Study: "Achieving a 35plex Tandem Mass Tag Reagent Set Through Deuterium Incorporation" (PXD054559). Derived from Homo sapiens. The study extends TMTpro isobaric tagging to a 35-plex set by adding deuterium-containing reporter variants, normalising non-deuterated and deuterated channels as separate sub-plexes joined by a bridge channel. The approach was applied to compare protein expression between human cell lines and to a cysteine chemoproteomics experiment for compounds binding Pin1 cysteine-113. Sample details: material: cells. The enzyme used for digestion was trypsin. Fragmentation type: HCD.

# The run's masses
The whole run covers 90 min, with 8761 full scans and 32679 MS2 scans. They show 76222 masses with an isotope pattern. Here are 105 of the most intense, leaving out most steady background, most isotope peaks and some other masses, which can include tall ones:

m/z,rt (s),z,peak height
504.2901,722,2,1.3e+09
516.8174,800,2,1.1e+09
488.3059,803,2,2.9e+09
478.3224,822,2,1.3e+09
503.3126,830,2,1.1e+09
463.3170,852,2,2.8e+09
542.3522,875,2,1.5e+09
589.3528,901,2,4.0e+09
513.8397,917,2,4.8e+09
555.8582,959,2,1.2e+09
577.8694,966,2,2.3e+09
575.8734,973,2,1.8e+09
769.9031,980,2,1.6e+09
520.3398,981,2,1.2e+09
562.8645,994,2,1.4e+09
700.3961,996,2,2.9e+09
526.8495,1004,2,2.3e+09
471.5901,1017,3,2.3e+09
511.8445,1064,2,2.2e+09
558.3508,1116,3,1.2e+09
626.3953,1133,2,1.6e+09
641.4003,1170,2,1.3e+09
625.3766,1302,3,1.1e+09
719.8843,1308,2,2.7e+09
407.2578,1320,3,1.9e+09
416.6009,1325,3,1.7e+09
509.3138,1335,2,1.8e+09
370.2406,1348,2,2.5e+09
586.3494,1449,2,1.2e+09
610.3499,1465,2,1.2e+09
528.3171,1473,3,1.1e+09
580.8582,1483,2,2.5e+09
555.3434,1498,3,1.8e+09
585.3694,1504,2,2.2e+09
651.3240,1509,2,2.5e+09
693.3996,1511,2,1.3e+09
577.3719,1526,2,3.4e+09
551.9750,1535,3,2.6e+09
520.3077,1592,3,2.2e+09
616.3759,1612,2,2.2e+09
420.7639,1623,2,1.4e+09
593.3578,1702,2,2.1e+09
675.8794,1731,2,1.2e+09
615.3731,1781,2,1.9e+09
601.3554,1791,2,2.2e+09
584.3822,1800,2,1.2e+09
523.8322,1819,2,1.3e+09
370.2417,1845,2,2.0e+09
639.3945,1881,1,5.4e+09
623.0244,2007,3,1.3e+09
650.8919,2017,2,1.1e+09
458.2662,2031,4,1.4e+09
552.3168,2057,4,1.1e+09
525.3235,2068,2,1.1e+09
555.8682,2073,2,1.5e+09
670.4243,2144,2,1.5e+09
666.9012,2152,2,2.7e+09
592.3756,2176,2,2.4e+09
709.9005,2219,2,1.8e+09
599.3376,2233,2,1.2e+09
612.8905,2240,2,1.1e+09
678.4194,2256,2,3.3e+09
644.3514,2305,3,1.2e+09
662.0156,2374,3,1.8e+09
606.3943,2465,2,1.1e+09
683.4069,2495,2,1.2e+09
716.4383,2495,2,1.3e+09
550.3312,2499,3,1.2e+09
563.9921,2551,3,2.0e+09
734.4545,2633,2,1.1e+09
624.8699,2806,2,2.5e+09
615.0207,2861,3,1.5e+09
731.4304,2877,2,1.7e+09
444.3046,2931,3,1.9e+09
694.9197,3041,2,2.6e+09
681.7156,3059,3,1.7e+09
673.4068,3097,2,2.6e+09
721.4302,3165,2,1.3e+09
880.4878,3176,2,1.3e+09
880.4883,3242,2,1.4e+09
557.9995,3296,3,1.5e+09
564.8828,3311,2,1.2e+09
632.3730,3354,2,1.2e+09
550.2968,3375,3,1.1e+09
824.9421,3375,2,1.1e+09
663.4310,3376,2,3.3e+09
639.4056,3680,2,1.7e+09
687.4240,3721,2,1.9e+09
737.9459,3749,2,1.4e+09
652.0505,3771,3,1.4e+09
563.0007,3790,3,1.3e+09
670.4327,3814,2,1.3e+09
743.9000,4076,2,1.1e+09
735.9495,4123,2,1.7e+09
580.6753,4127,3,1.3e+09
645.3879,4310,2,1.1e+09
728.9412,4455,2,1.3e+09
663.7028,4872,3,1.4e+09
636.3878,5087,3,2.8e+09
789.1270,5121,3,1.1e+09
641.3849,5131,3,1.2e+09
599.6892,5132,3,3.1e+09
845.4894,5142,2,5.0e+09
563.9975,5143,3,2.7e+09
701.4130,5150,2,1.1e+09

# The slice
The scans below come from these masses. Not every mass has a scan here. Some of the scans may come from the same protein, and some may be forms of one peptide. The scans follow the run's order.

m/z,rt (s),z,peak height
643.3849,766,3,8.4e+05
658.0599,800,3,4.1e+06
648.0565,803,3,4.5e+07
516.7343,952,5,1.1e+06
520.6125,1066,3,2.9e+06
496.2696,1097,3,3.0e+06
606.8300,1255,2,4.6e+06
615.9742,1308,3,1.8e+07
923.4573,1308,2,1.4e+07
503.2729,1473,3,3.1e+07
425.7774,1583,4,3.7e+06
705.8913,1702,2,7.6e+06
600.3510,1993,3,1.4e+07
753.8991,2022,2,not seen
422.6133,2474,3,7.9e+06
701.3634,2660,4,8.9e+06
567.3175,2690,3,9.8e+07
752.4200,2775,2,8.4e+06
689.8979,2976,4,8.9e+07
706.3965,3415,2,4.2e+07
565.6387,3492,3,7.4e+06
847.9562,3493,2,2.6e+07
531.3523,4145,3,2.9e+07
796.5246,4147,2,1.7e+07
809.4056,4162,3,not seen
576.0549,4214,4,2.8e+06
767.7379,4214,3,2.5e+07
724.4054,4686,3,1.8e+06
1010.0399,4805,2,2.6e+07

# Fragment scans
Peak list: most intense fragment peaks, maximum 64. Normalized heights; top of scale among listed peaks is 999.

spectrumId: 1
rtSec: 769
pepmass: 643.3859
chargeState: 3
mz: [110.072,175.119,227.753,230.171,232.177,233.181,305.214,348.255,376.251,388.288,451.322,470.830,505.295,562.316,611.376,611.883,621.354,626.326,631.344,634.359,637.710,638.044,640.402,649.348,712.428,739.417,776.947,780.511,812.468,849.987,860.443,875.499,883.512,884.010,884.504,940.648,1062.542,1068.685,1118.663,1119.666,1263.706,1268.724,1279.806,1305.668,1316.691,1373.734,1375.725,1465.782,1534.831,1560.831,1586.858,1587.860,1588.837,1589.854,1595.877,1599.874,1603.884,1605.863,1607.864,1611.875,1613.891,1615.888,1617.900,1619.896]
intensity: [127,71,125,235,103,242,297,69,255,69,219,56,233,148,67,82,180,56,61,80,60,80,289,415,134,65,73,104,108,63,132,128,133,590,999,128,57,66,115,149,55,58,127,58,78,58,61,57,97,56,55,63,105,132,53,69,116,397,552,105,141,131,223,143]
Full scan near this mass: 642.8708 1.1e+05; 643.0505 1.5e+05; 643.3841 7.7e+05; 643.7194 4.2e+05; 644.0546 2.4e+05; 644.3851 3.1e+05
Rank 1: (tmtpro)-AEGSPNQGK(tmtpro)K(tmtpro), probability 99%
Source protein: Ribosome-binding protein 1 (RRBP1, Q9P2E9)
Peak identities: {"y1": 451.322, "y3": 940.648, "y3++": 470.830, "y6": 1279.806, "y6++": 640.402, "y8++": 712.428, "y9++": 776.947, "b1": 376.251, "b2": 505.295, "b3": 562.316, "b4": 649.348, "b6": 860.443, "b9++": 739.417, "b4-H2O": 631.344, "a1": 348.255, "a4": 621.354, "parent-NH3+++": 637.710, "tag ion": 305.214, "parent-NH3+++ iso1": 638.044}

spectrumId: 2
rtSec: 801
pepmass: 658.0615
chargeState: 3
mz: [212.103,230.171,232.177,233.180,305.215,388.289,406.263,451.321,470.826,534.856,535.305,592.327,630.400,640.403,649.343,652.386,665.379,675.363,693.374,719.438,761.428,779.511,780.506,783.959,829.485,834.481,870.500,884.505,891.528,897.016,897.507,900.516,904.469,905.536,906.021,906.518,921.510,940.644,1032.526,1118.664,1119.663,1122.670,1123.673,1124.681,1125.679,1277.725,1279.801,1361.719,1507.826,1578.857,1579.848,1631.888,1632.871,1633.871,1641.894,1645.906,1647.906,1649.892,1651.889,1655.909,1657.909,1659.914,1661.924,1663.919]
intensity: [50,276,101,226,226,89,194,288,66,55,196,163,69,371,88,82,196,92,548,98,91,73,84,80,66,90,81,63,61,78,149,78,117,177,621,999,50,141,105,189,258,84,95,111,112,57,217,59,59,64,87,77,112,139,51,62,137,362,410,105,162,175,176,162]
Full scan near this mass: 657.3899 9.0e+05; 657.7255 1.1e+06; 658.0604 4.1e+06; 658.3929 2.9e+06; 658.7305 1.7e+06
Rank 1: (tmtpro)-TEGTPNQGK(tmtpro)K(tmtpro), probability 99%
Source protein: Ribosome-binding protein 1 (RRBP1, Q9P2E9)
Peak identities: {"y1": 451.321, "y3": 940.644, "y3++": 470.826, "y4++": 534.856, "y6": 1279.801, "y6++": 640.403, "y8++": 719.438, "y9++": 783.959, "b1": 406.263, "b2": 535.305, "b3": 592.327, "b4": 693.374, "b6": 904.469, "b7": 1032.526, "b9++": 761.428, "b4-H2O": 675.363, "a4": 665.379, "parent-NH3+++": 652.386, "PNQGK(tmtpro) internal": 829.485, "tag ion": 305.215}

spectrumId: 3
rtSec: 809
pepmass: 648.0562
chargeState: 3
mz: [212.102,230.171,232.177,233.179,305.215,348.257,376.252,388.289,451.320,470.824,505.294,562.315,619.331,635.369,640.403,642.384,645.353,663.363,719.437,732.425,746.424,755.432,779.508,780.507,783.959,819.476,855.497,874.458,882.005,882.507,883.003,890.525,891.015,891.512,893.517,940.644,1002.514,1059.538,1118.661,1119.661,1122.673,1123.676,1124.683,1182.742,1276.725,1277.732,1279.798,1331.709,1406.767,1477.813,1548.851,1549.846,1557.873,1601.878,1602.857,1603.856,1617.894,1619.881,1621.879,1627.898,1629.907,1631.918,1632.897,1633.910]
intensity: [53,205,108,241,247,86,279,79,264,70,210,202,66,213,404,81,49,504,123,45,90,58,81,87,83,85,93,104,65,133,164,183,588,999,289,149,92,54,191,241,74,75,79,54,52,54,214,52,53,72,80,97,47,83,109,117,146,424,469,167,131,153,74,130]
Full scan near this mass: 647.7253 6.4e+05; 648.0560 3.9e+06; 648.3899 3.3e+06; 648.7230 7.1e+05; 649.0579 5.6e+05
Rank 1: (tmtpro)-AEGTPNQGK(tmtpro)K(tmtpro), probability 99%
Source protein: Ribosome-binding protein 1 (RRBP1, Q9P2E9)
Peak identities: {"y1": 451.320, "y3": 940.644, "y3++": 470.824, "y5": 1182.742, "y6": 1279.798, "y6++": 640.403, "y8++": 719.437, "y9++": 783.959, "b1": 376.252, "b2": 505.294, "b3": 562.315, "b4": 663.363, "b6": 874.458, "b7": 1002.514, "b8": 1059.538, "b9++": 746.424, "b4-H2O": 645.353, "a1": 348.257, "a4": 635.369, "parent-NH3+++": 642.384, "tag ion": 305.215}

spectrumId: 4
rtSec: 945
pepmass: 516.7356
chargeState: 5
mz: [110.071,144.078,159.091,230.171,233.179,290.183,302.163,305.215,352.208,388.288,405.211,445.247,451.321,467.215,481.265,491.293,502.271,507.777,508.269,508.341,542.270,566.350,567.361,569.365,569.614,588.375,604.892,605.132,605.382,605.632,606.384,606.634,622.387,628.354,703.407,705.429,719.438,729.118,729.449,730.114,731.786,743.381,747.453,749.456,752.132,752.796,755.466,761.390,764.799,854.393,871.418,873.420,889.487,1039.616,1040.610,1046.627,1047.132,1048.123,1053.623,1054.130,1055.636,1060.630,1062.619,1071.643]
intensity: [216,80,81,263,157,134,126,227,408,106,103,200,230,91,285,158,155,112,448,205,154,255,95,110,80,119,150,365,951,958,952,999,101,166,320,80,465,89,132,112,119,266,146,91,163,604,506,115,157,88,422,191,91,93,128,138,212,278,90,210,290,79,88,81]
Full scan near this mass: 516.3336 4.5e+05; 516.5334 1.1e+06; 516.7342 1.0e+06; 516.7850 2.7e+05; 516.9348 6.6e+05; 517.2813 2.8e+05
Rank 1: (tmtpro)-K(tmtpro)K(tmtpro)EEK(tmtpro)PNGK(tmtpro) selected as M+1, probability 80%; none of these, probability 20%
Source protein: Ribosome-binding protein 1 (RRBP1, Q9P2E9), if the peptide is right
Peak identities: {"y1": 451.321, "y2": 508.341, "y3": 622.387, "y4": 719.438, "y7++": 705.429, "tag ion": 305.215}

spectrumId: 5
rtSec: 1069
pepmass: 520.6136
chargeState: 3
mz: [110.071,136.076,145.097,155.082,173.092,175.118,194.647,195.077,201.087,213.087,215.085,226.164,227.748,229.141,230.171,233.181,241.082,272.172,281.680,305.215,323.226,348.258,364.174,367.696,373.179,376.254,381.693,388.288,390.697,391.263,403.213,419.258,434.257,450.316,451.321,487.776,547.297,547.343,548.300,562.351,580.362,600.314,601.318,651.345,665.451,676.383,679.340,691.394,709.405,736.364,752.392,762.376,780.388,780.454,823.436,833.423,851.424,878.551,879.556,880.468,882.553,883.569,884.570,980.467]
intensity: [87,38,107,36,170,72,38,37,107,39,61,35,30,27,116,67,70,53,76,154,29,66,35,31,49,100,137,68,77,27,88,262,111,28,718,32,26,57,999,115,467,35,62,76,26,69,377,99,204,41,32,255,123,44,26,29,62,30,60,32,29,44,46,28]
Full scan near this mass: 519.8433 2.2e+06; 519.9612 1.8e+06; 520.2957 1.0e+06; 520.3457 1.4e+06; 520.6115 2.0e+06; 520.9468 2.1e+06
Rank 1: (tmtpro)-NEMTAEEK(tmtpro), probability 99%
Source protein: FACT complex subunit SPT16 (SUPT16H, Q9Y5B9)
Peak identities: {"y1": 451.321, "y1++": 226.164, "y2": 580.362, "y3": 709.405, "b1": 419.258, "b2": 548.300, "b3": 679.340, "b4": 780.388, "b5": 851.424, "b6": 980.467, "y2-H2O": 562.351, "y2-H2O++": 281.680, "y3-H2O": 691.394, "b4-H2O": 762.376, "a1": 391.263, "a3": 651.345, "a4": 752.392, "a5": 823.436, "TA-CO internal": 145.097, "TA-H2O internal": 155.082, "TA internal": 173.092, "AE internal": 201.087, "tag ion": 305.215}

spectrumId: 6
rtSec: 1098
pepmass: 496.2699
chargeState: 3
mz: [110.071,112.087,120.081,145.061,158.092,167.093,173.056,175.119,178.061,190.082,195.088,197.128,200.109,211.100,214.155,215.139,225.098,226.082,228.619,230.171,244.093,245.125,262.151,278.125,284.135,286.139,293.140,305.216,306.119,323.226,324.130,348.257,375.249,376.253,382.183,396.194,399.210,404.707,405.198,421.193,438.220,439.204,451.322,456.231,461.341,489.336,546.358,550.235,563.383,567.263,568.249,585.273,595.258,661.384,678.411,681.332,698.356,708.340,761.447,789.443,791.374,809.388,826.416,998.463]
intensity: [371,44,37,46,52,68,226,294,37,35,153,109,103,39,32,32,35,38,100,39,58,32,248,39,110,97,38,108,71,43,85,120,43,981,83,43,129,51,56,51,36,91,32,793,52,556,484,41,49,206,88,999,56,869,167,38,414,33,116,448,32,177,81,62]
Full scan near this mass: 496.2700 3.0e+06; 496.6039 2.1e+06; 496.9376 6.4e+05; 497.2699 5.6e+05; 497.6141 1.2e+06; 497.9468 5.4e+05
Rank 1: (tmtpro)-ALGDQLEGHSR, probability 99%
Source protein: OTU domain-containing protein 3 (OTUD3, Q5T2D3)
Peak identities: {"y1": 175.119, "y2": 262.151, "y3": 399.210, "y3++": 200.109, "y4": 456.231, "y4++": 228.619, "y5": 585.273, "y5++": 293.140, "y6": 698.356, "y7": 826.416, "y9": 998.463, "b1": 376.253, "b2": 489.336, "b3": 546.358, "b4": 661.384, "b5": 789.443, "y1-NH3": 158.092, "y2-NH3": 245.125, "y3-NH3": 382.183, "y4-H2O": 438.220, "y4-NH3": 439.204, "y5-H2O": 567.263, "y5-NH3": 568.249, "y5-H2O++": 284.135, "y6-NH3": 681.332, "y7-NH3": 809.388, "y7-H2O++": 404.707, "y7-NH3++": 405.198, "a1": 348.257, "a2": 461.341, "a5": 761.447, "GD-CO internal": 145.061, "GH-CO internal": 167.093, "GD internal": 173.056, "GH internal": 195.088, "HS internal": 225.098, "DQ internal": 244.093, "LGD internal": 286.139, "EGH-H2O internal": 306.119, "EGH internal": 324.130, "H immonium": 110.071, "R-NH3 immonium": 112.087, "tag ion": 305.216}

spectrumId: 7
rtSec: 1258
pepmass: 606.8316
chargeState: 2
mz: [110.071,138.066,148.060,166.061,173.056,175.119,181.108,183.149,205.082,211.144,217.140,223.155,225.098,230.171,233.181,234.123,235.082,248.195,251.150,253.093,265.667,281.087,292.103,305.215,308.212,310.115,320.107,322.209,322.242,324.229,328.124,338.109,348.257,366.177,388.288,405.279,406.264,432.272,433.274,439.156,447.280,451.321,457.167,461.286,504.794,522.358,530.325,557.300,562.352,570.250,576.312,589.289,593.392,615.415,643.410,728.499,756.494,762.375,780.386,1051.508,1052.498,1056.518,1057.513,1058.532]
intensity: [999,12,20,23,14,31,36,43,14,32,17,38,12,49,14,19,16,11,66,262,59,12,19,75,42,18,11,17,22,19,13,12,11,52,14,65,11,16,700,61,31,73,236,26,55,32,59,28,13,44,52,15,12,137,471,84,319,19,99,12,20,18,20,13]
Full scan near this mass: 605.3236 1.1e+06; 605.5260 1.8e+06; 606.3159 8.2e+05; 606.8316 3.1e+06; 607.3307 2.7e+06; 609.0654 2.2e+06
Rank 1: (tmtpro)-QPLLHDGE, probability 99%
Source protein: Lysosomal membrane ascorbate-dependent ferrireductase CYB561A3 (CYB561A3, Q8NBI2)
Peak identities: {"y1": 148.060, "y2": 205.082, "y3": 320.107, "y4": 457.167, "y5": 570.250, "y7": 780.386, "b1": 433.274, "b2": 530.325, "b3": 643.410, "b4": 756.494, "b5++": 447.280, "b6++": 504.794, "y4-H2O": 439.156, "y7-H2O": 762.375, "a1": 405.279, "a3": 615.415, "a4": 728.499, "DG internal": 173.056, "PL-CO internal": 183.149, "PL internal": 211.144, "LH-CO internal": 223.155, "HD-CO internal": 225.098, "LH internal": 251.150, "HD internal": 253.093, "HDG internal": 310.115, "PLL internal": 324.229, "LHD internal": 366.177, "PLLH internal": 461.286, "PLLHD internal": 576.312, "H immonium": 110.071, "tag ion": 305.215}

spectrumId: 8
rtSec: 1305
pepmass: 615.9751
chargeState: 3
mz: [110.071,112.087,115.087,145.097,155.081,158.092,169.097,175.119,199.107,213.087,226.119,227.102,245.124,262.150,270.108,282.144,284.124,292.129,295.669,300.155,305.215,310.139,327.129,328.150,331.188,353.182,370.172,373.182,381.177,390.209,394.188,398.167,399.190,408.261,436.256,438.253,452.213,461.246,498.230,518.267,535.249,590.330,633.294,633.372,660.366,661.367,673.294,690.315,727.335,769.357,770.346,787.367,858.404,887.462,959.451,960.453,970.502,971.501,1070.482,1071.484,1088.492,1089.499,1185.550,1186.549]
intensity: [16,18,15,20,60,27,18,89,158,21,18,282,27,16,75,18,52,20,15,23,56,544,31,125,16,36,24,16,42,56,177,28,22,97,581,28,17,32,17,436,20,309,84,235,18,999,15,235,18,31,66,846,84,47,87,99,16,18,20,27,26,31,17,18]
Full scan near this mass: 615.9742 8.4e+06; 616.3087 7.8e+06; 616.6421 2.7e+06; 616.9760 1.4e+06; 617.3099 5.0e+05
Rank 1: (tmtpro)-MPGAPETAPGDGAGASR, probability 99%
Source protein: Rho-associated protein kinase 2 (ROCK2, O75116)
Peak identities: {"y1": 175.119, "y2": 262.150, "y4": 390.209, "y5": 461.246, "y6": 518.267, "y7": 633.294, "y8": 690.315, "y9": 787.367, "y9++": 394.188, "y10": 858.404, "y11": 959.451, "y12": 1088.492, "y13": 1185.550, "b1": 436.256, "b3": 590.330, "b4": 661.367, "b6": 887.462, "y1-NH3": 158.092, "y2-NH3": 245.124, "y4-NH3": 373.182, "y8-NH3": 673.294, "y9-H2O": 769.357, "y9-NH3": 770.346, "y12-H2O": 1070.482, "b7-H2O": 970.502, "a1": 408.261, "a4": 633.372, "PG internal": 155.081, "AP internal": 169.097, "PE-CO internal": 199.107, "PGA internal": 226.119, "PE internal": 227.102, "PGD internal": 270.108, "PET-H2O internal": 310.139, "PGDG internal": 327.129, "PET internal": 328.150, "PGDGA internal": 398.167, "APET internal": 399.190, "PGAPE internal": 452.213, "R-NH3 immonium": 112.087, "tag ion": 305.215, "y11 iso1": 960.453, "b7-H2O iso1": 971.501, "y12 iso1": 1089.499, "y13 iso1": 1186.549}

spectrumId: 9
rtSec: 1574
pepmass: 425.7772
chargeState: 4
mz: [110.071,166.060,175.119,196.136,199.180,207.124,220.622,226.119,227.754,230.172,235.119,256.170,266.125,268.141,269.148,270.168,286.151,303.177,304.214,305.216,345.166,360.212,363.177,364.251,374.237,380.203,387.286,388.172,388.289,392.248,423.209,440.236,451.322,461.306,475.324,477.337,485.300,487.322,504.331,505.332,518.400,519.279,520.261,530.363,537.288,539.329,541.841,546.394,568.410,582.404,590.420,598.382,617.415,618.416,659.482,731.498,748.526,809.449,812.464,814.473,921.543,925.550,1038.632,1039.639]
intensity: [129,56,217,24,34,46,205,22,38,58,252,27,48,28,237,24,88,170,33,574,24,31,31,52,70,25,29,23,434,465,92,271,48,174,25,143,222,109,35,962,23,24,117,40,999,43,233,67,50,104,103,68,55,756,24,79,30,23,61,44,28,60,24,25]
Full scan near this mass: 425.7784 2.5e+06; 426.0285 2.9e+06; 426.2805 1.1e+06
Rank 1: (tmtpro)-SLLLK(tmtpro)PHQR, probability 99%
Source protein: Serine/threonine-protein kinase PLK1 (PLK1, P53350)
Peak identities: {"y1": 175.119, "y2": 303.177, "y3": 440.236, "y3++": 220.622, "y4": 537.288, "y4++": 269.148, "y5++": 485.300, "y6++": 541.841, "y7++": 598.382, "b1": 392.248, "b2": 505.332, "b3": 618.416, "b4": 731.498, "b5++": 582.404, "y2-NH3": 286.151, "y3-NH3": 423.209, "y4-H2O": 519.279, "y4-NH3": 520.261, "b2-H2O": 487.322, "a1": 364.251, "a2": 477.337, "a3": 590.420, "PH-CO internal": 207.124, "PH internal": 235.119, "HQ internal": 266.125, "PHQ internal": 363.177, "LK(tmtpro)-CO internal": 518.400, "K(tmtpro)P internal": 530.363, "LK(tmtpro) internal": 546.394, "LLK(tmtpro) internal": 659.482, "H immonium": 110.071, "tag ion": 305.216}

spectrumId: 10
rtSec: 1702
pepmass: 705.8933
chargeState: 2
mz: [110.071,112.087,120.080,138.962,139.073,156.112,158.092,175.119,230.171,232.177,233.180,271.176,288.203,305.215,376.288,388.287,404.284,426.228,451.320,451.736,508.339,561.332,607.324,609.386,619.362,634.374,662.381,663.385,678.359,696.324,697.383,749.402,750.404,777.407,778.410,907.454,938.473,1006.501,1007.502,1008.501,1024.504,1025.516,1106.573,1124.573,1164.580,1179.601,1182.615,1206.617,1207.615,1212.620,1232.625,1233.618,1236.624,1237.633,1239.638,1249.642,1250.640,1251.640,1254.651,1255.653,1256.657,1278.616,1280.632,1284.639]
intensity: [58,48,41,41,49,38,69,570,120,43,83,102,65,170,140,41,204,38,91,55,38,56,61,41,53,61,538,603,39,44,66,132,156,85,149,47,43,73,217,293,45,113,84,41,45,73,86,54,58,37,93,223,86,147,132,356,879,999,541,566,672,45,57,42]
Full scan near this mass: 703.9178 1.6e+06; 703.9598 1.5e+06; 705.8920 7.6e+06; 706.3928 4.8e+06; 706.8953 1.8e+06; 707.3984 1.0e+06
Rank 1: (tmtpro)-VTEDTSSVLR, probability 99%
Source protein: Propionyl-CoA carboxylase alpha chain, mitochondrial (PCCA, P05165)
Peak identities: {"y1": 175.119, "y2": 288.203, "y5": 561.332, "y6": 662.381, "y7": 777.407, "y9": 1007.502, "b1": 404.284, "b3": 634.374, "b4": 749.402, "b7": 1024.504, "y1-NH3": 158.092, "y2-NH3": 271.176, "b7-H2O": 1006.501, "a1": 376.288, "parent-NH3++": 697.383, "R-NH3 immonium": 112.087, "tag ion": 305.215}

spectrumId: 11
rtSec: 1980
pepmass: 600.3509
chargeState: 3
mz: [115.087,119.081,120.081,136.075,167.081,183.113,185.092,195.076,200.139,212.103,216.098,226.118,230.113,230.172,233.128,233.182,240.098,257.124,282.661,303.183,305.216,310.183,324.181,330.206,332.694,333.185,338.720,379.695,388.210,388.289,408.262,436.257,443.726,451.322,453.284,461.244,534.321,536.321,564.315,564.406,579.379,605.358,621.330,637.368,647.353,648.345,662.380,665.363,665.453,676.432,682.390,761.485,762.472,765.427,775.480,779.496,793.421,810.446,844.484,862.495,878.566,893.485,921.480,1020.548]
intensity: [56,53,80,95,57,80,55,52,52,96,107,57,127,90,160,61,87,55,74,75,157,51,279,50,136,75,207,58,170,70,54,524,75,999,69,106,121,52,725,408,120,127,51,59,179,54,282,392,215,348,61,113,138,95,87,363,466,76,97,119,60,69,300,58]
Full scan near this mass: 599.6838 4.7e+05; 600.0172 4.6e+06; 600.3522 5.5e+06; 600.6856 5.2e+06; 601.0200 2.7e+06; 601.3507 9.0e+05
Rank 1: (tmtpro)-MQTQQVNTLK(tmtpro), probability 99%
Source protein: Rho-associated protein kinase 2 (ROCK2, O75116)
Peak identities: {"y1": 451.322, "y2": 564.406, "y3": 665.453, "y4": 779.496, "y5": 878.566, "b1": 436.257, "b2": 564.315, "b3": 665.363, "b4": 793.421, "b5": 921.480, "b6": 1020.548, "y4-H2O": 761.485, "y4-NH3": 762.472, "b3-H2O": 647.353, "a1": 408.262, "a2": 536.321, "a3": 637.368, "a4": 765.427, "a5": 893.485, "QT-H2O internal": 212.103, "NT internal": 216.098, "QT internal": 230.113, "QQ internal": 257.124, "tag ion": 305.216}

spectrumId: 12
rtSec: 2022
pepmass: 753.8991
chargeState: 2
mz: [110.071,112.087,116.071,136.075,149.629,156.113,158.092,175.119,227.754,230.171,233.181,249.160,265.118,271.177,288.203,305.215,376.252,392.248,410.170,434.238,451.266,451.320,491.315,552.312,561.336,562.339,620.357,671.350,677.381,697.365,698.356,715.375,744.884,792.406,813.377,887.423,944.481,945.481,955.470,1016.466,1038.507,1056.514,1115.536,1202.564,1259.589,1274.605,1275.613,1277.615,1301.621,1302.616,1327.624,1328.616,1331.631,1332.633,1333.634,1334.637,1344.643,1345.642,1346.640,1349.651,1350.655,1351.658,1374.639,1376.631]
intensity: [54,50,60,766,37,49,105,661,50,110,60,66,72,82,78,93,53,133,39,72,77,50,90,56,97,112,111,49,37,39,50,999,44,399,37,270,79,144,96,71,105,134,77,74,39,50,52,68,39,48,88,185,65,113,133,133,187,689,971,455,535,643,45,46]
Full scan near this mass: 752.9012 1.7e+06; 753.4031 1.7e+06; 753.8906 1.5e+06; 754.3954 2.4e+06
Rank 1: (tmtpro)-SVEGDYTYLR, probability 90%
Source protein: FACT complex subunit SPT16 (SUPT16H, Q9Y5B9)
Peak identities: {"y1": 175.119, "y2": 288.203, "y3": 451.266, "y4": 552.312, "y5": 715.375, "y7": 887.423, "y8": 1016.466, "y9": 1115.536, "b1": 392.248, "b2": 491.315, "b3": 620.357, "b4": 677.381, "b5": 792.406, "b6": 955.470, "b7": 1056.514, "y1-NH3": 158.092, "y2-NH3": 271.177, "y3-NH3": 434.238, "y5-H2O": 697.365, "y5-NH3": 698.356, "y6-NH3": 813.377, "b7-H2O": 1038.507, "parent-H2O++": 744.884, "YT internal": 265.118, "R-NH3 immonium": 112.087, "Y immonium": 136.075, "tag ion": 305.215}

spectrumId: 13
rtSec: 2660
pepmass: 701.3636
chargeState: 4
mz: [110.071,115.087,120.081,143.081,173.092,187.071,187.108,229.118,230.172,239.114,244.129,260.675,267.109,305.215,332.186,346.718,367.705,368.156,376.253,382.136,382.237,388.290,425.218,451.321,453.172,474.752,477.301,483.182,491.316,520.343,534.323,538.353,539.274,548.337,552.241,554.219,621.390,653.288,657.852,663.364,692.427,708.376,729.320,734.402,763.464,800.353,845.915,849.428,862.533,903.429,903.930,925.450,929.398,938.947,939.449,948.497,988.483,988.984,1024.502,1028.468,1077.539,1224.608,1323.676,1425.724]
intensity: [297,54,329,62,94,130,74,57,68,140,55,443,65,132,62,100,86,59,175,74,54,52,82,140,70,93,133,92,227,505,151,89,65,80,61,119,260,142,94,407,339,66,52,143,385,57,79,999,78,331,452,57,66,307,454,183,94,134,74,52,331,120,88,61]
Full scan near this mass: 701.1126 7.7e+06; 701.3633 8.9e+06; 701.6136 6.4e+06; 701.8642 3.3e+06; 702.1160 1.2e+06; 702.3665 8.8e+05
Rank 1: (tmtpro)-ATGEADVEFVTHEDAVAAM(ox)SK(tmtpro), probability 90%
Source protein: Heterogeneous nuclear ribonucleoprotein H3 (HNRNPH3, P31942)
Peak identities: {"y1": 451.321, "y2": 538.353, "b1": 376.253, "b2": 477.301, "b3": 534.323, "b4": 663.364, "b5": 734.402, "b6": 849.428, "b7": 948.497, "b8": 1077.539, "b9": 1224.608, "b10": 1323.676, "b13++": 845.915, "b14++": 903.429, "b15++": 938.947, "b16++": 988.483, "y2-H2O": 520.343, "y2-H2O++": 260.675, "y3-CH4SO": 621.390, "y4-CH4SO": 692.427, "y5-CH4SO": 763.464, "y6-CH4SO": 862.533, "AA-CO internal": 115.087, "AA internal": 143.081, "GE internal": 187.071, "VE internal": 229.118, "TH internal": 239.114, "HE internal": 267.109, "THE internal": 368.156, "HED internal": 382.136, "HEDA internal": 453.172, "THED internal": 483.182, "H immonium": 110.071, "F immonium": 120.081, "tag ion": 305.215, "b14++ iso1": 903.930, "b15++ iso1": 939.449, "b16++ iso1": 988.984}

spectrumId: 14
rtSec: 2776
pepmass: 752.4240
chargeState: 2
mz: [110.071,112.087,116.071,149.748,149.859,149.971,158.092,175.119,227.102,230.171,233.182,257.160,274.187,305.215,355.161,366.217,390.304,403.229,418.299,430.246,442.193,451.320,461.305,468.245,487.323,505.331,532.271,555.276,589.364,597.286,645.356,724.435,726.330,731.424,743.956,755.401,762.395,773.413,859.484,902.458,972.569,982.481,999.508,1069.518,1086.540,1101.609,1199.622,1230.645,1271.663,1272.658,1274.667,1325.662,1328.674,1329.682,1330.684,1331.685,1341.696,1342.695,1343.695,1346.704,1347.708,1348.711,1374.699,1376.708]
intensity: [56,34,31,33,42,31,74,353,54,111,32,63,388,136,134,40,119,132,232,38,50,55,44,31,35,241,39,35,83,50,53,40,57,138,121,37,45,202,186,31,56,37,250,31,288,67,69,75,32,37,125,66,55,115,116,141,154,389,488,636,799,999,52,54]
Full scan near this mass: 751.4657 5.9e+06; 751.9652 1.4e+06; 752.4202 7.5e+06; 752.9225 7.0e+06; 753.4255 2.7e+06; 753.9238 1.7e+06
Rank 1: (tmtpro)-LSPEQLEEVR, probability 99%
Source protein: Phosphorylase b kinase gamma catalytic chain, liver/testis isoform (PHKG2, P15735)
Peak identities: {"y1": 175.119, "y2": 274.187, "y3": 403.229, "y4": 532.271, "y5": 645.356, "y6": 773.413, "y7": 902.458, "y8": 999.508, "y9": 1086.540, "b1": 418.299, "b2": 505.331, "b4": 731.424, "b5": 859.484, "b6": 972.569, "b7": 1101.609, "b8": 1230.645, "y1-NH3": 158.092, "y2-NH3": 257.160, "y6-H2O": 755.401, "y8-NH3": 982.481, "y9-NH3": 1069.518, "b2-H2O": 487.323, "a1": 390.304, "PEQ internal": 355.161, "SPEQ internal": 442.193, "PEQL internal": 468.245, "PEQLE internal": 597.286, "PEQLEE internal": 726.330, "R-NH3 immonium": 112.087, "tag ion": 305.215}

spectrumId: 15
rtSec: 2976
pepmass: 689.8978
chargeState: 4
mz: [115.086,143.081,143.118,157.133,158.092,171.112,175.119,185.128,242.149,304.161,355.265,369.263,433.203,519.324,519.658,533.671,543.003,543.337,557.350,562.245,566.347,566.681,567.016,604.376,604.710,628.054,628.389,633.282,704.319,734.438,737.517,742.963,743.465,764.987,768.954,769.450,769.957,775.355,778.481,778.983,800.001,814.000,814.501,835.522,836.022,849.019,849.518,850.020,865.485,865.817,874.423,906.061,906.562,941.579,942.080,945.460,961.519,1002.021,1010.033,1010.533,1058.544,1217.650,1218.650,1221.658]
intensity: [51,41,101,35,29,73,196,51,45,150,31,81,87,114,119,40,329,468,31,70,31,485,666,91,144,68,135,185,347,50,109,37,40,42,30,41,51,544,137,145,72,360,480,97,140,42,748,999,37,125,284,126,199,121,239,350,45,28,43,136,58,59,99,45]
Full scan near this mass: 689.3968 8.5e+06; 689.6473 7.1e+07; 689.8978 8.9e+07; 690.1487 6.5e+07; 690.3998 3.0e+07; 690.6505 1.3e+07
Rank 1: (tmtpro)-K(tmtpro)PPARPSAAAAAIAVAAAEEER selected as M+1, probability 99%
Source protein: U3 small nucleolar RNA-associated protein 18 homolog (UTP18, Q9Y5J1)
Peak identities: {"y1": 175.119, "y2": 304.161, "y3": 433.203, "y4": 562.245, "y5": 633.282, "y6": 704.319, "y7": 775.355, "y8": 874.423, "y9": 945.460, "y10": 1058.544, "y21++": 1010.033, "b1": 737.517, "b1++": 369.263, "b9++": 742.963, "b10++": 778.481, "b10+++": 519.324, "b11++": 814.000, "b11+++": 543.003, "b12++": 849.518, "b12+++": 566.681, "b13++": 906.061, "b13+++": 604.376, "b14++": 941.579, "b14+++": 628.054, "y1-NH3": 158.092, "AA-CO internal": 115.086, "AA internal": 143.081, "AV-CO internal": 143.118, "AI-CO internal": 157.133, "AV internal": 171.112, "AI internal": 185.128, "AVA internal": 242.149, "b10+++ iso1": 519.658, "b11+++ iso1": 543.337, "b12+++ iso1": 567.016, "b13+++ iso1": 604.710, "b14+++ iso1": 628.389, "b9++ iso1": 743.465, "b10++ iso1": 778.983, "b11++ iso1": 814.501, "b12++ iso1": 850.020, "b13++ iso1": 906.562, "b14++ iso1": 942.080, "y21++ iso1": 1010.533}

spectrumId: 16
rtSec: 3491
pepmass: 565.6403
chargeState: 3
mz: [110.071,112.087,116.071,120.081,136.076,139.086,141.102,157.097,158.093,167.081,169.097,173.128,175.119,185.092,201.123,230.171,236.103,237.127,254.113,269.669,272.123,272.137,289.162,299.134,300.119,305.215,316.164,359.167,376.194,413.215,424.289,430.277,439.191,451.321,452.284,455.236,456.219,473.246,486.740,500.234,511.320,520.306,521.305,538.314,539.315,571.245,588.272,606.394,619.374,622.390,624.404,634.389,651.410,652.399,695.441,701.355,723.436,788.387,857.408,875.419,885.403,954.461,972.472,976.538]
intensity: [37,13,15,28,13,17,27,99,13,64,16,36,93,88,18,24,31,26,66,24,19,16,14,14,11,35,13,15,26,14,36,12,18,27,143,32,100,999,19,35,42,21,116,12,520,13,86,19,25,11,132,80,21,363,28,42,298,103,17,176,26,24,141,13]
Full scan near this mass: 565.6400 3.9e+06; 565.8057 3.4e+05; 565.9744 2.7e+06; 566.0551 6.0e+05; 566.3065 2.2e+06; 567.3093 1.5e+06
Rank 1: (tmtpro)-FSIAPSSLDPSNR, probability 99%
Source protein: Serine/threonine-protein kinase PLK1 (PLK1, P53350)
Peak identities: {"y1": 175.119, "y2": 289.162, "y3": 376.194, "y4": 473.246, "y4++": 237.127, "y5": 588.272, "y6": 701.355, "y7": 788.387, "y8": 875.419, "y9": 972.472, "y9++": 486.740, "b1": 452.284, "b2": 539.315, "b3": 652.399, "b4": 723.436, "y1-NH3": 158.093, "y2-NH3": 272.137, "y3-NH3": 359.167, "y4-H2O": 455.236, "y4-NH3": 456.219, "y5-NH3": 571.245, "y8-H2O": 857.408, "y9-H2O": 954.461, "b2-H2O": 521.305, "b3-H2O": 634.389, "b7-H2O": 976.538, "a1": 424.289, "a2": 511.320, "a3": 624.404, "a4": 695.441, "AP-CO internal": 141.102, "PS-CO internal": 157.097, "PS-H2O internal": 167.081, "AP internal": 169.097, "SI-CO internal": 173.128, "PS internal": 185.092, "SI internal": 201.123, "PSS-H2O internal": 254.113, "PSS internal": 272.123, "PSN internal": 299.134, "DPS internal": 300.119, "PSSLD internal": 500.234, "R-NH3 immonium": 112.087, "F immonium": 120.081, "tag ion": 305.215}

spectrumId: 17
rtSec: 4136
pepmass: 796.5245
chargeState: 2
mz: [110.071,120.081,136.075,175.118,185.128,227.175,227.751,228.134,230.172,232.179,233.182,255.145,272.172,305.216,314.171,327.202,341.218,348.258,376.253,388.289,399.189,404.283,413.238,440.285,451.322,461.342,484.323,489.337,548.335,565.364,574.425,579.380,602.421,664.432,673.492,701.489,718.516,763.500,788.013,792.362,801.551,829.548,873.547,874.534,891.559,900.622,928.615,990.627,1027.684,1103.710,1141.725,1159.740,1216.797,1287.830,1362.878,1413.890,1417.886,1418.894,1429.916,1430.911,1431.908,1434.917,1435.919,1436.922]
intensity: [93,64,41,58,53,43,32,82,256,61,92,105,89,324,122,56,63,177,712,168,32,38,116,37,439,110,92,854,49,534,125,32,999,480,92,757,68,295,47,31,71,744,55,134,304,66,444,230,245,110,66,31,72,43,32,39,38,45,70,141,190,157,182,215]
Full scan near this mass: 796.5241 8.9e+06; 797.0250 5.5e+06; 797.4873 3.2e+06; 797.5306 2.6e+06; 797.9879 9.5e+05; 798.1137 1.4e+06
Rank 1: (tmtpro)-ALLVQVVNK(tmtpro), probability 99%
Source protein: CCAAT/enhancer-binding protein zeta (CEBPZ, Q03701)
Peak identities: {"y1": 451.322, "y2": 565.364, "y3": 664.432, "y4": 763.500, "y5": 891.559, "y6": 990.627, "y7": 1103.710, "y8": 1216.797, "b1": 376.253, "b2": 489.337, "b3": 602.421, "b4": 701.489, "b5": 829.548, "b6": 928.615, "b7": 1027.684, "b8": 1141.725, "y2-NH3": 548.335, "y5-NH3": 874.534, "a1": 348.258, "a2": 461.342, "a3": 574.425, "a4": 673.492, "a5": 801.551, "a6": 900.622, "parent-NH3++": 788.013, "LL internal": 227.175, "VQ internal": 228.134, "VQV internal": 327.202, "LVQ internal": 341.218, "LVQV internal": 440.285, "tag ion": 305.216}

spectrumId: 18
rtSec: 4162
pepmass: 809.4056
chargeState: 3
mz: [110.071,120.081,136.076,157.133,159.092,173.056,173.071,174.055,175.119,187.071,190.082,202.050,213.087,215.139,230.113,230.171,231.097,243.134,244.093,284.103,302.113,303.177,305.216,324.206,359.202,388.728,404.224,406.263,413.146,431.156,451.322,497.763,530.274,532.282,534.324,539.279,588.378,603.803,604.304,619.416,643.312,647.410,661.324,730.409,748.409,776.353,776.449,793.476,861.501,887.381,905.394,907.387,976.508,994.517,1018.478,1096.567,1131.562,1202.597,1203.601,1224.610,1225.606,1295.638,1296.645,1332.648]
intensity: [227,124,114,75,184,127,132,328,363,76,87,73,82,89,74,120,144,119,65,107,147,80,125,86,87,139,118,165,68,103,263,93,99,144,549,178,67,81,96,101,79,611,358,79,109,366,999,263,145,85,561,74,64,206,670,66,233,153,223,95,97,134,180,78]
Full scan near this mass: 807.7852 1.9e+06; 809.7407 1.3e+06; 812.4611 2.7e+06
Rank 1: (tmtpro)-TQLEW(diox)TEAILEDEQTQR, probability 90%
Source protein: Ribosome-binding protein 1 (RRBP1, Q9P2E9)
Peak identities: {"y1": 175.119, "y2": 303.177, "y3": 404.224, "y4": 532.282, "y5": 661.324, "y6": 776.353, "y7": 905.394, "y8": 1018.478, "y9": 1131.562, "y10": 1202.597, "b1": 406.263, "b2": 534.324, "b3": 647.410, "b4": 776.449, "b5": 994.517, "b7": 1224.610, "b8": 1295.638, "y5-H2O": 643.312, "y7-H2O": 887.381, "b5-H2O": 976.508, "a3": 619.416, "TE-H2O internal": 213.087, "LE-CO internal": 215.139, "QT internal": 230.113, "TE internal": 231.097, "LE internal": 243.134, "W immonium": 159.092, "tag ion": 305.216, "y10 iso1": 1203.601, "b7 iso1": 1225.606, "b8 iso1": 1296.645}

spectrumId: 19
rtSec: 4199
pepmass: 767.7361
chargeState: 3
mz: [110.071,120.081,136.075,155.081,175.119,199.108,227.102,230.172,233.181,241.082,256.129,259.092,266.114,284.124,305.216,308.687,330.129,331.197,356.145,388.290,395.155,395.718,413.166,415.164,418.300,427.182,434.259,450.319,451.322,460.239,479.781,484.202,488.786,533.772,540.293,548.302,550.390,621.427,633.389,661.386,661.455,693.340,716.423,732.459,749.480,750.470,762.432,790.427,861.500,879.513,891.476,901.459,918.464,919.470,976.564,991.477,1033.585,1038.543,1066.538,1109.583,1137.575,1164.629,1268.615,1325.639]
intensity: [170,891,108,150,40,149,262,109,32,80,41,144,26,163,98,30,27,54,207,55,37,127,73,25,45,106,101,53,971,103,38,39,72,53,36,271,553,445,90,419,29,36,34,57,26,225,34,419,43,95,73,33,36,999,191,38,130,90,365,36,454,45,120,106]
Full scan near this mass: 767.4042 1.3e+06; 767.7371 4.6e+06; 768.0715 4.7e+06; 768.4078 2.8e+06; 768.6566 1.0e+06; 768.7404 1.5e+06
Rank 1: (tmtpro)-ENIEEFAMGPEEAVK(tmtpro), probability 99%
Source protein: Armadillo repeat-containing protein 6 (ARMC6, Q6NXE6)
Peak identities: {"y1": 451.322, "y2": 550.390, "y3": 621.427, "y4": 750.470, "y5": 879.513, "y6": 976.564, "y6++": 488.786, "y7": 1033.585, "y8": 1164.629, "b1": 434.259, "b2": 548.302, "b3": 661.386, "b4": 790.427, "b5": 919.470, "b6": 1066.538, "b7": 1137.575, "b8": 1268.615, "b9": 1325.639, "y4-H2O": 732.459, "y5-H2O": 861.500, "y6-H2O++": 479.781, "b5-H2O": 901.459, "a3": 633.389, "a4": 762.432, "a5": 891.476, "a6": 1038.543, "a7": 1109.583, "GP internal": 155.081, "PE-CO internal": 199.108, "PE internal": 227.102, "EE-H2O internal": 241.082, "EE internal": 259.092, "GPE-H2O internal": 266.114, "GPE internal": 284.124, "EEA internal": 330.129, "PEE internal": 356.145, "GPEE internal": 413.166, "MGPE internal": 415.164, "PEEA internal": 427.182, "F immonium": 120.081, "tag ion": 305.216}

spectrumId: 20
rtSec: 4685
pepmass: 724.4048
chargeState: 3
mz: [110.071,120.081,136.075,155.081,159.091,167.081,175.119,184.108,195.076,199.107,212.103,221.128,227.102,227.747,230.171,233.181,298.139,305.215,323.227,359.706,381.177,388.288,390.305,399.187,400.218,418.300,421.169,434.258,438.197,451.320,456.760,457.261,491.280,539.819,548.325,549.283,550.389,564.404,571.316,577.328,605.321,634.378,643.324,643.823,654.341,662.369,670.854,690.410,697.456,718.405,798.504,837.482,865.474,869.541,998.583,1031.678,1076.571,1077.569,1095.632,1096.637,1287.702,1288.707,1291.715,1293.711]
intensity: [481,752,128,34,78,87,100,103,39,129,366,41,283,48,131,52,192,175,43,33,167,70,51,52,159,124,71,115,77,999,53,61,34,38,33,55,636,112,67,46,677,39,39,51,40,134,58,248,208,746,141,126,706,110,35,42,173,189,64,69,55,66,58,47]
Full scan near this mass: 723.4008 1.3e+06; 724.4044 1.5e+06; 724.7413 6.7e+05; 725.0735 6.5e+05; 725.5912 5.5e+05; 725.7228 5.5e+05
Rank 1: (tmtpro)-EGNIFPNPEATFVK(tmtpro), probability 99%
Source protein: FACT complex subunit SPT16 (SUPT16H, Q9Y5B9)
Peak identities: {"y1": 451.320, "y2": 550.389, "y3": 697.456, "y4": 798.504, "y5": 869.541, "y6": 998.583, "y7": 1095.632, "y7++": 548.325, "b1": 434.258, "b2": 491.280, "b3": 605.321, "b4": 718.405, "b5": 865.474, "b7": 1076.571, "a3": 577.328, "a4": 690.410, "a5": 837.482, "PN-CO internal": 184.108, "PE-CO internal": 199.107, "PN internal": 212.103, "PE internal": 227.102, "PEA internal": 298.139, "PEAT internal": 399.187, "PNPE internal": 438.197, "F immonium": 120.081, "tag ion": 305.215, "b7 iso1": 1077.569, "y7 iso1": 1096.637}

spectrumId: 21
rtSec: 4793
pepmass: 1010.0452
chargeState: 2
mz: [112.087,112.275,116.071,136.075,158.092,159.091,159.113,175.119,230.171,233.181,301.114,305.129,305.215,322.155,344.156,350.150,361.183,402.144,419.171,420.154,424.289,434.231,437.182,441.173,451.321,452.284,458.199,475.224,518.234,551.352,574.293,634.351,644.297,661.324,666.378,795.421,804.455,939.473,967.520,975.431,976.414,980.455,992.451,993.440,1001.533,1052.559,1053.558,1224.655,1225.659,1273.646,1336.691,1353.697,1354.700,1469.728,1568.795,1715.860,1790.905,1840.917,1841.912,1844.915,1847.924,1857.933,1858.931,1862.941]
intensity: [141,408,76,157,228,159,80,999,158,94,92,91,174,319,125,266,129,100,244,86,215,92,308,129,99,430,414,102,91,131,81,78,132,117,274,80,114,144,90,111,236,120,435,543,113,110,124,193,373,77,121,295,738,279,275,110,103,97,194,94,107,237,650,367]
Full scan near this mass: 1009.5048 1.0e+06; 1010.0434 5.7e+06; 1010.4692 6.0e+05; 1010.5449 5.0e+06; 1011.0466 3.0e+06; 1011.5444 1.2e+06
Rank 1: (tmtpro)-FVDEGSLYGLSIATSR, probability 99%
Source protein: U3 small nucleolar RNA-associated protein 18 homolog (UTP18, Q9Y5J1)
Peak identities: {"y1": 175.119, "y4": 434.231, "y6": 634.351, "y8": 804.455, "y9": 967.520, "y12": 1224.655, "y13": 1353.697, "b1": 452.284, "b2": 551.352, "b3": 666.378, "b4": 795.421, "b6": 939.473, "b7": 1052.559, "y1-NH3": 158.092, "a1": 424.289, "parent-NH3++": 1001.533, "R-NH3 immonium": 112.087, "Y immonium": 136.075, "tag ion": 305.215, "b7 iso1": 1053.558}

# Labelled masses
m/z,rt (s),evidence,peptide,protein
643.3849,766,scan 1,(tmtpro)-AEGSPNQGK(tmtpro)K(tmtpro),RRBP1
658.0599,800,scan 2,(tmtpro)-TEGTPNQGK(tmtpro)K(tmtpro),RRBP1
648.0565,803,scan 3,(tmtpro)-AEGTPNQGK(tmtpro)K(tmtpro),RRBP1
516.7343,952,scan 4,(tmtpro)-K(tmtpro)K(tmtpro)EEK(tmtpro)PNGK(tmtpro) selected as M+1 (uncertain),"RRBP1, if the peptide is right"
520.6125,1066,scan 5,(tmtpro)-NEMTAEEK(tmtpro),SUPT16H
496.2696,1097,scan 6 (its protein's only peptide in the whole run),(tmtpro)-ALGDQLEGHSR,OTUD3 (rests on one peptide)
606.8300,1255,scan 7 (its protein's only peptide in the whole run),(tmtpro)-QPLLHDGE,CYB561A3 (rests on one peptide)
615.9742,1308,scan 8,(tmtpro)-MPGAPETAPGDGAGASR,ROCK2
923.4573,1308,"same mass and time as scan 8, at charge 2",(tmtpro)-MPGAPETAPGDGAGASR,ROCK2
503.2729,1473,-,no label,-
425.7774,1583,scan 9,(tmtpro)-SLLLK(tmtpro)PHQR,PLK1
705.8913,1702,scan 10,(tmtpro)-VTEDTSSVLR,PCCA
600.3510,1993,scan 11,(tmtpro)-MQTQQVNTLK(tmtpro),ROCK2
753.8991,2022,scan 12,(tmtpro)-SVEGDYTYLR,SUPT16H
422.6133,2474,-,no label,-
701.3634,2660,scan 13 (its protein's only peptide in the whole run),(tmtpro)-ATGEADVEFVTHEDAVAAM(ox)SK(tmtpro),HNRNPH3 (rests on one peptide)
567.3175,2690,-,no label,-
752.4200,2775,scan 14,(tmtpro)-LSPEQLEEVR,PHKG2
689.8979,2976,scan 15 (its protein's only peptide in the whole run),(tmtpro)-K(tmtpro)PPARPSAAAAAIAVAAAEEER selected as M+1,UTP18 (rests on one peptide)
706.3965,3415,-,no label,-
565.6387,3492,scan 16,(tmtpro)-FSIAPSSLDPSNR,PLK1
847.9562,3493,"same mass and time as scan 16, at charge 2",(tmtpro)-FSIAPSSLDPSNR,PLK1
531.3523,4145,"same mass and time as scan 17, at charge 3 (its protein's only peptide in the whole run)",(tmtpro)-ALLVQVVNK(tmtpro),CEBPZ (rests on one peptide)
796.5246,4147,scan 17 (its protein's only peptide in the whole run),(tmtpro)-ALLVQVVNK(tmtpro),CEBPZ (rests on one peptide)
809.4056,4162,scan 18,(tmtpro)-TQLEW(diox)TEAILEDEQTQR,RRBP1
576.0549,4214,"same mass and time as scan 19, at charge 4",(tmtpro)-ENIEEFAMGPEEAVK(tmtpro),ARMC6
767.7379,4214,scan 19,(tmtpro)-ENIEEFAMGPEEAVK(tmtpro),ARMC6
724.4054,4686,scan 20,(tmtpro)-EGNIFPNPEATFVK(tmtpro),SUPT16H
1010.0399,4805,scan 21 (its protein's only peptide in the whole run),(tmtpro)-FVDEGSLYGLSIATSR,UTP18 (rests on one peptide)

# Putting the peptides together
- Scans 1, 2, 3 and 18: 4 peptides of Ribosome-binding protein 1 (RRBP1, Q9P2E9). These scans cover residues 222-241, 580-589 and 1292-1308 of its 1410 residues. Scan 4 may belong here too.
- Scans 5, 12 and 20: 3 peptides of FACT complex subunit SPT16 (SUPT16H, Q9Y5B9). These scans cover residues 466-473, 560-569 and 583-596 of its 1047 residues.
- Scans 8 and 11: 2 peptides of Rho-associated protein kinase 2 (ROCK2, O75116). These scans cover residues 10-26 and 812-821 of its 1388 residues.
- Scans 9 and 16: 2 peptides of Serine/threonine-protein kinase PLK1 (PLK1, P53350). These scans cover residues 87-95 and 325-337 of its 603 residues.
- Scans 15 and 21: 2 peptides of U3 small nucleolar RNA-associated protein 18 homolog (UTP18, Q9Y5J1). These scans cover residues 49-70 and 420-435 of its 556 residues.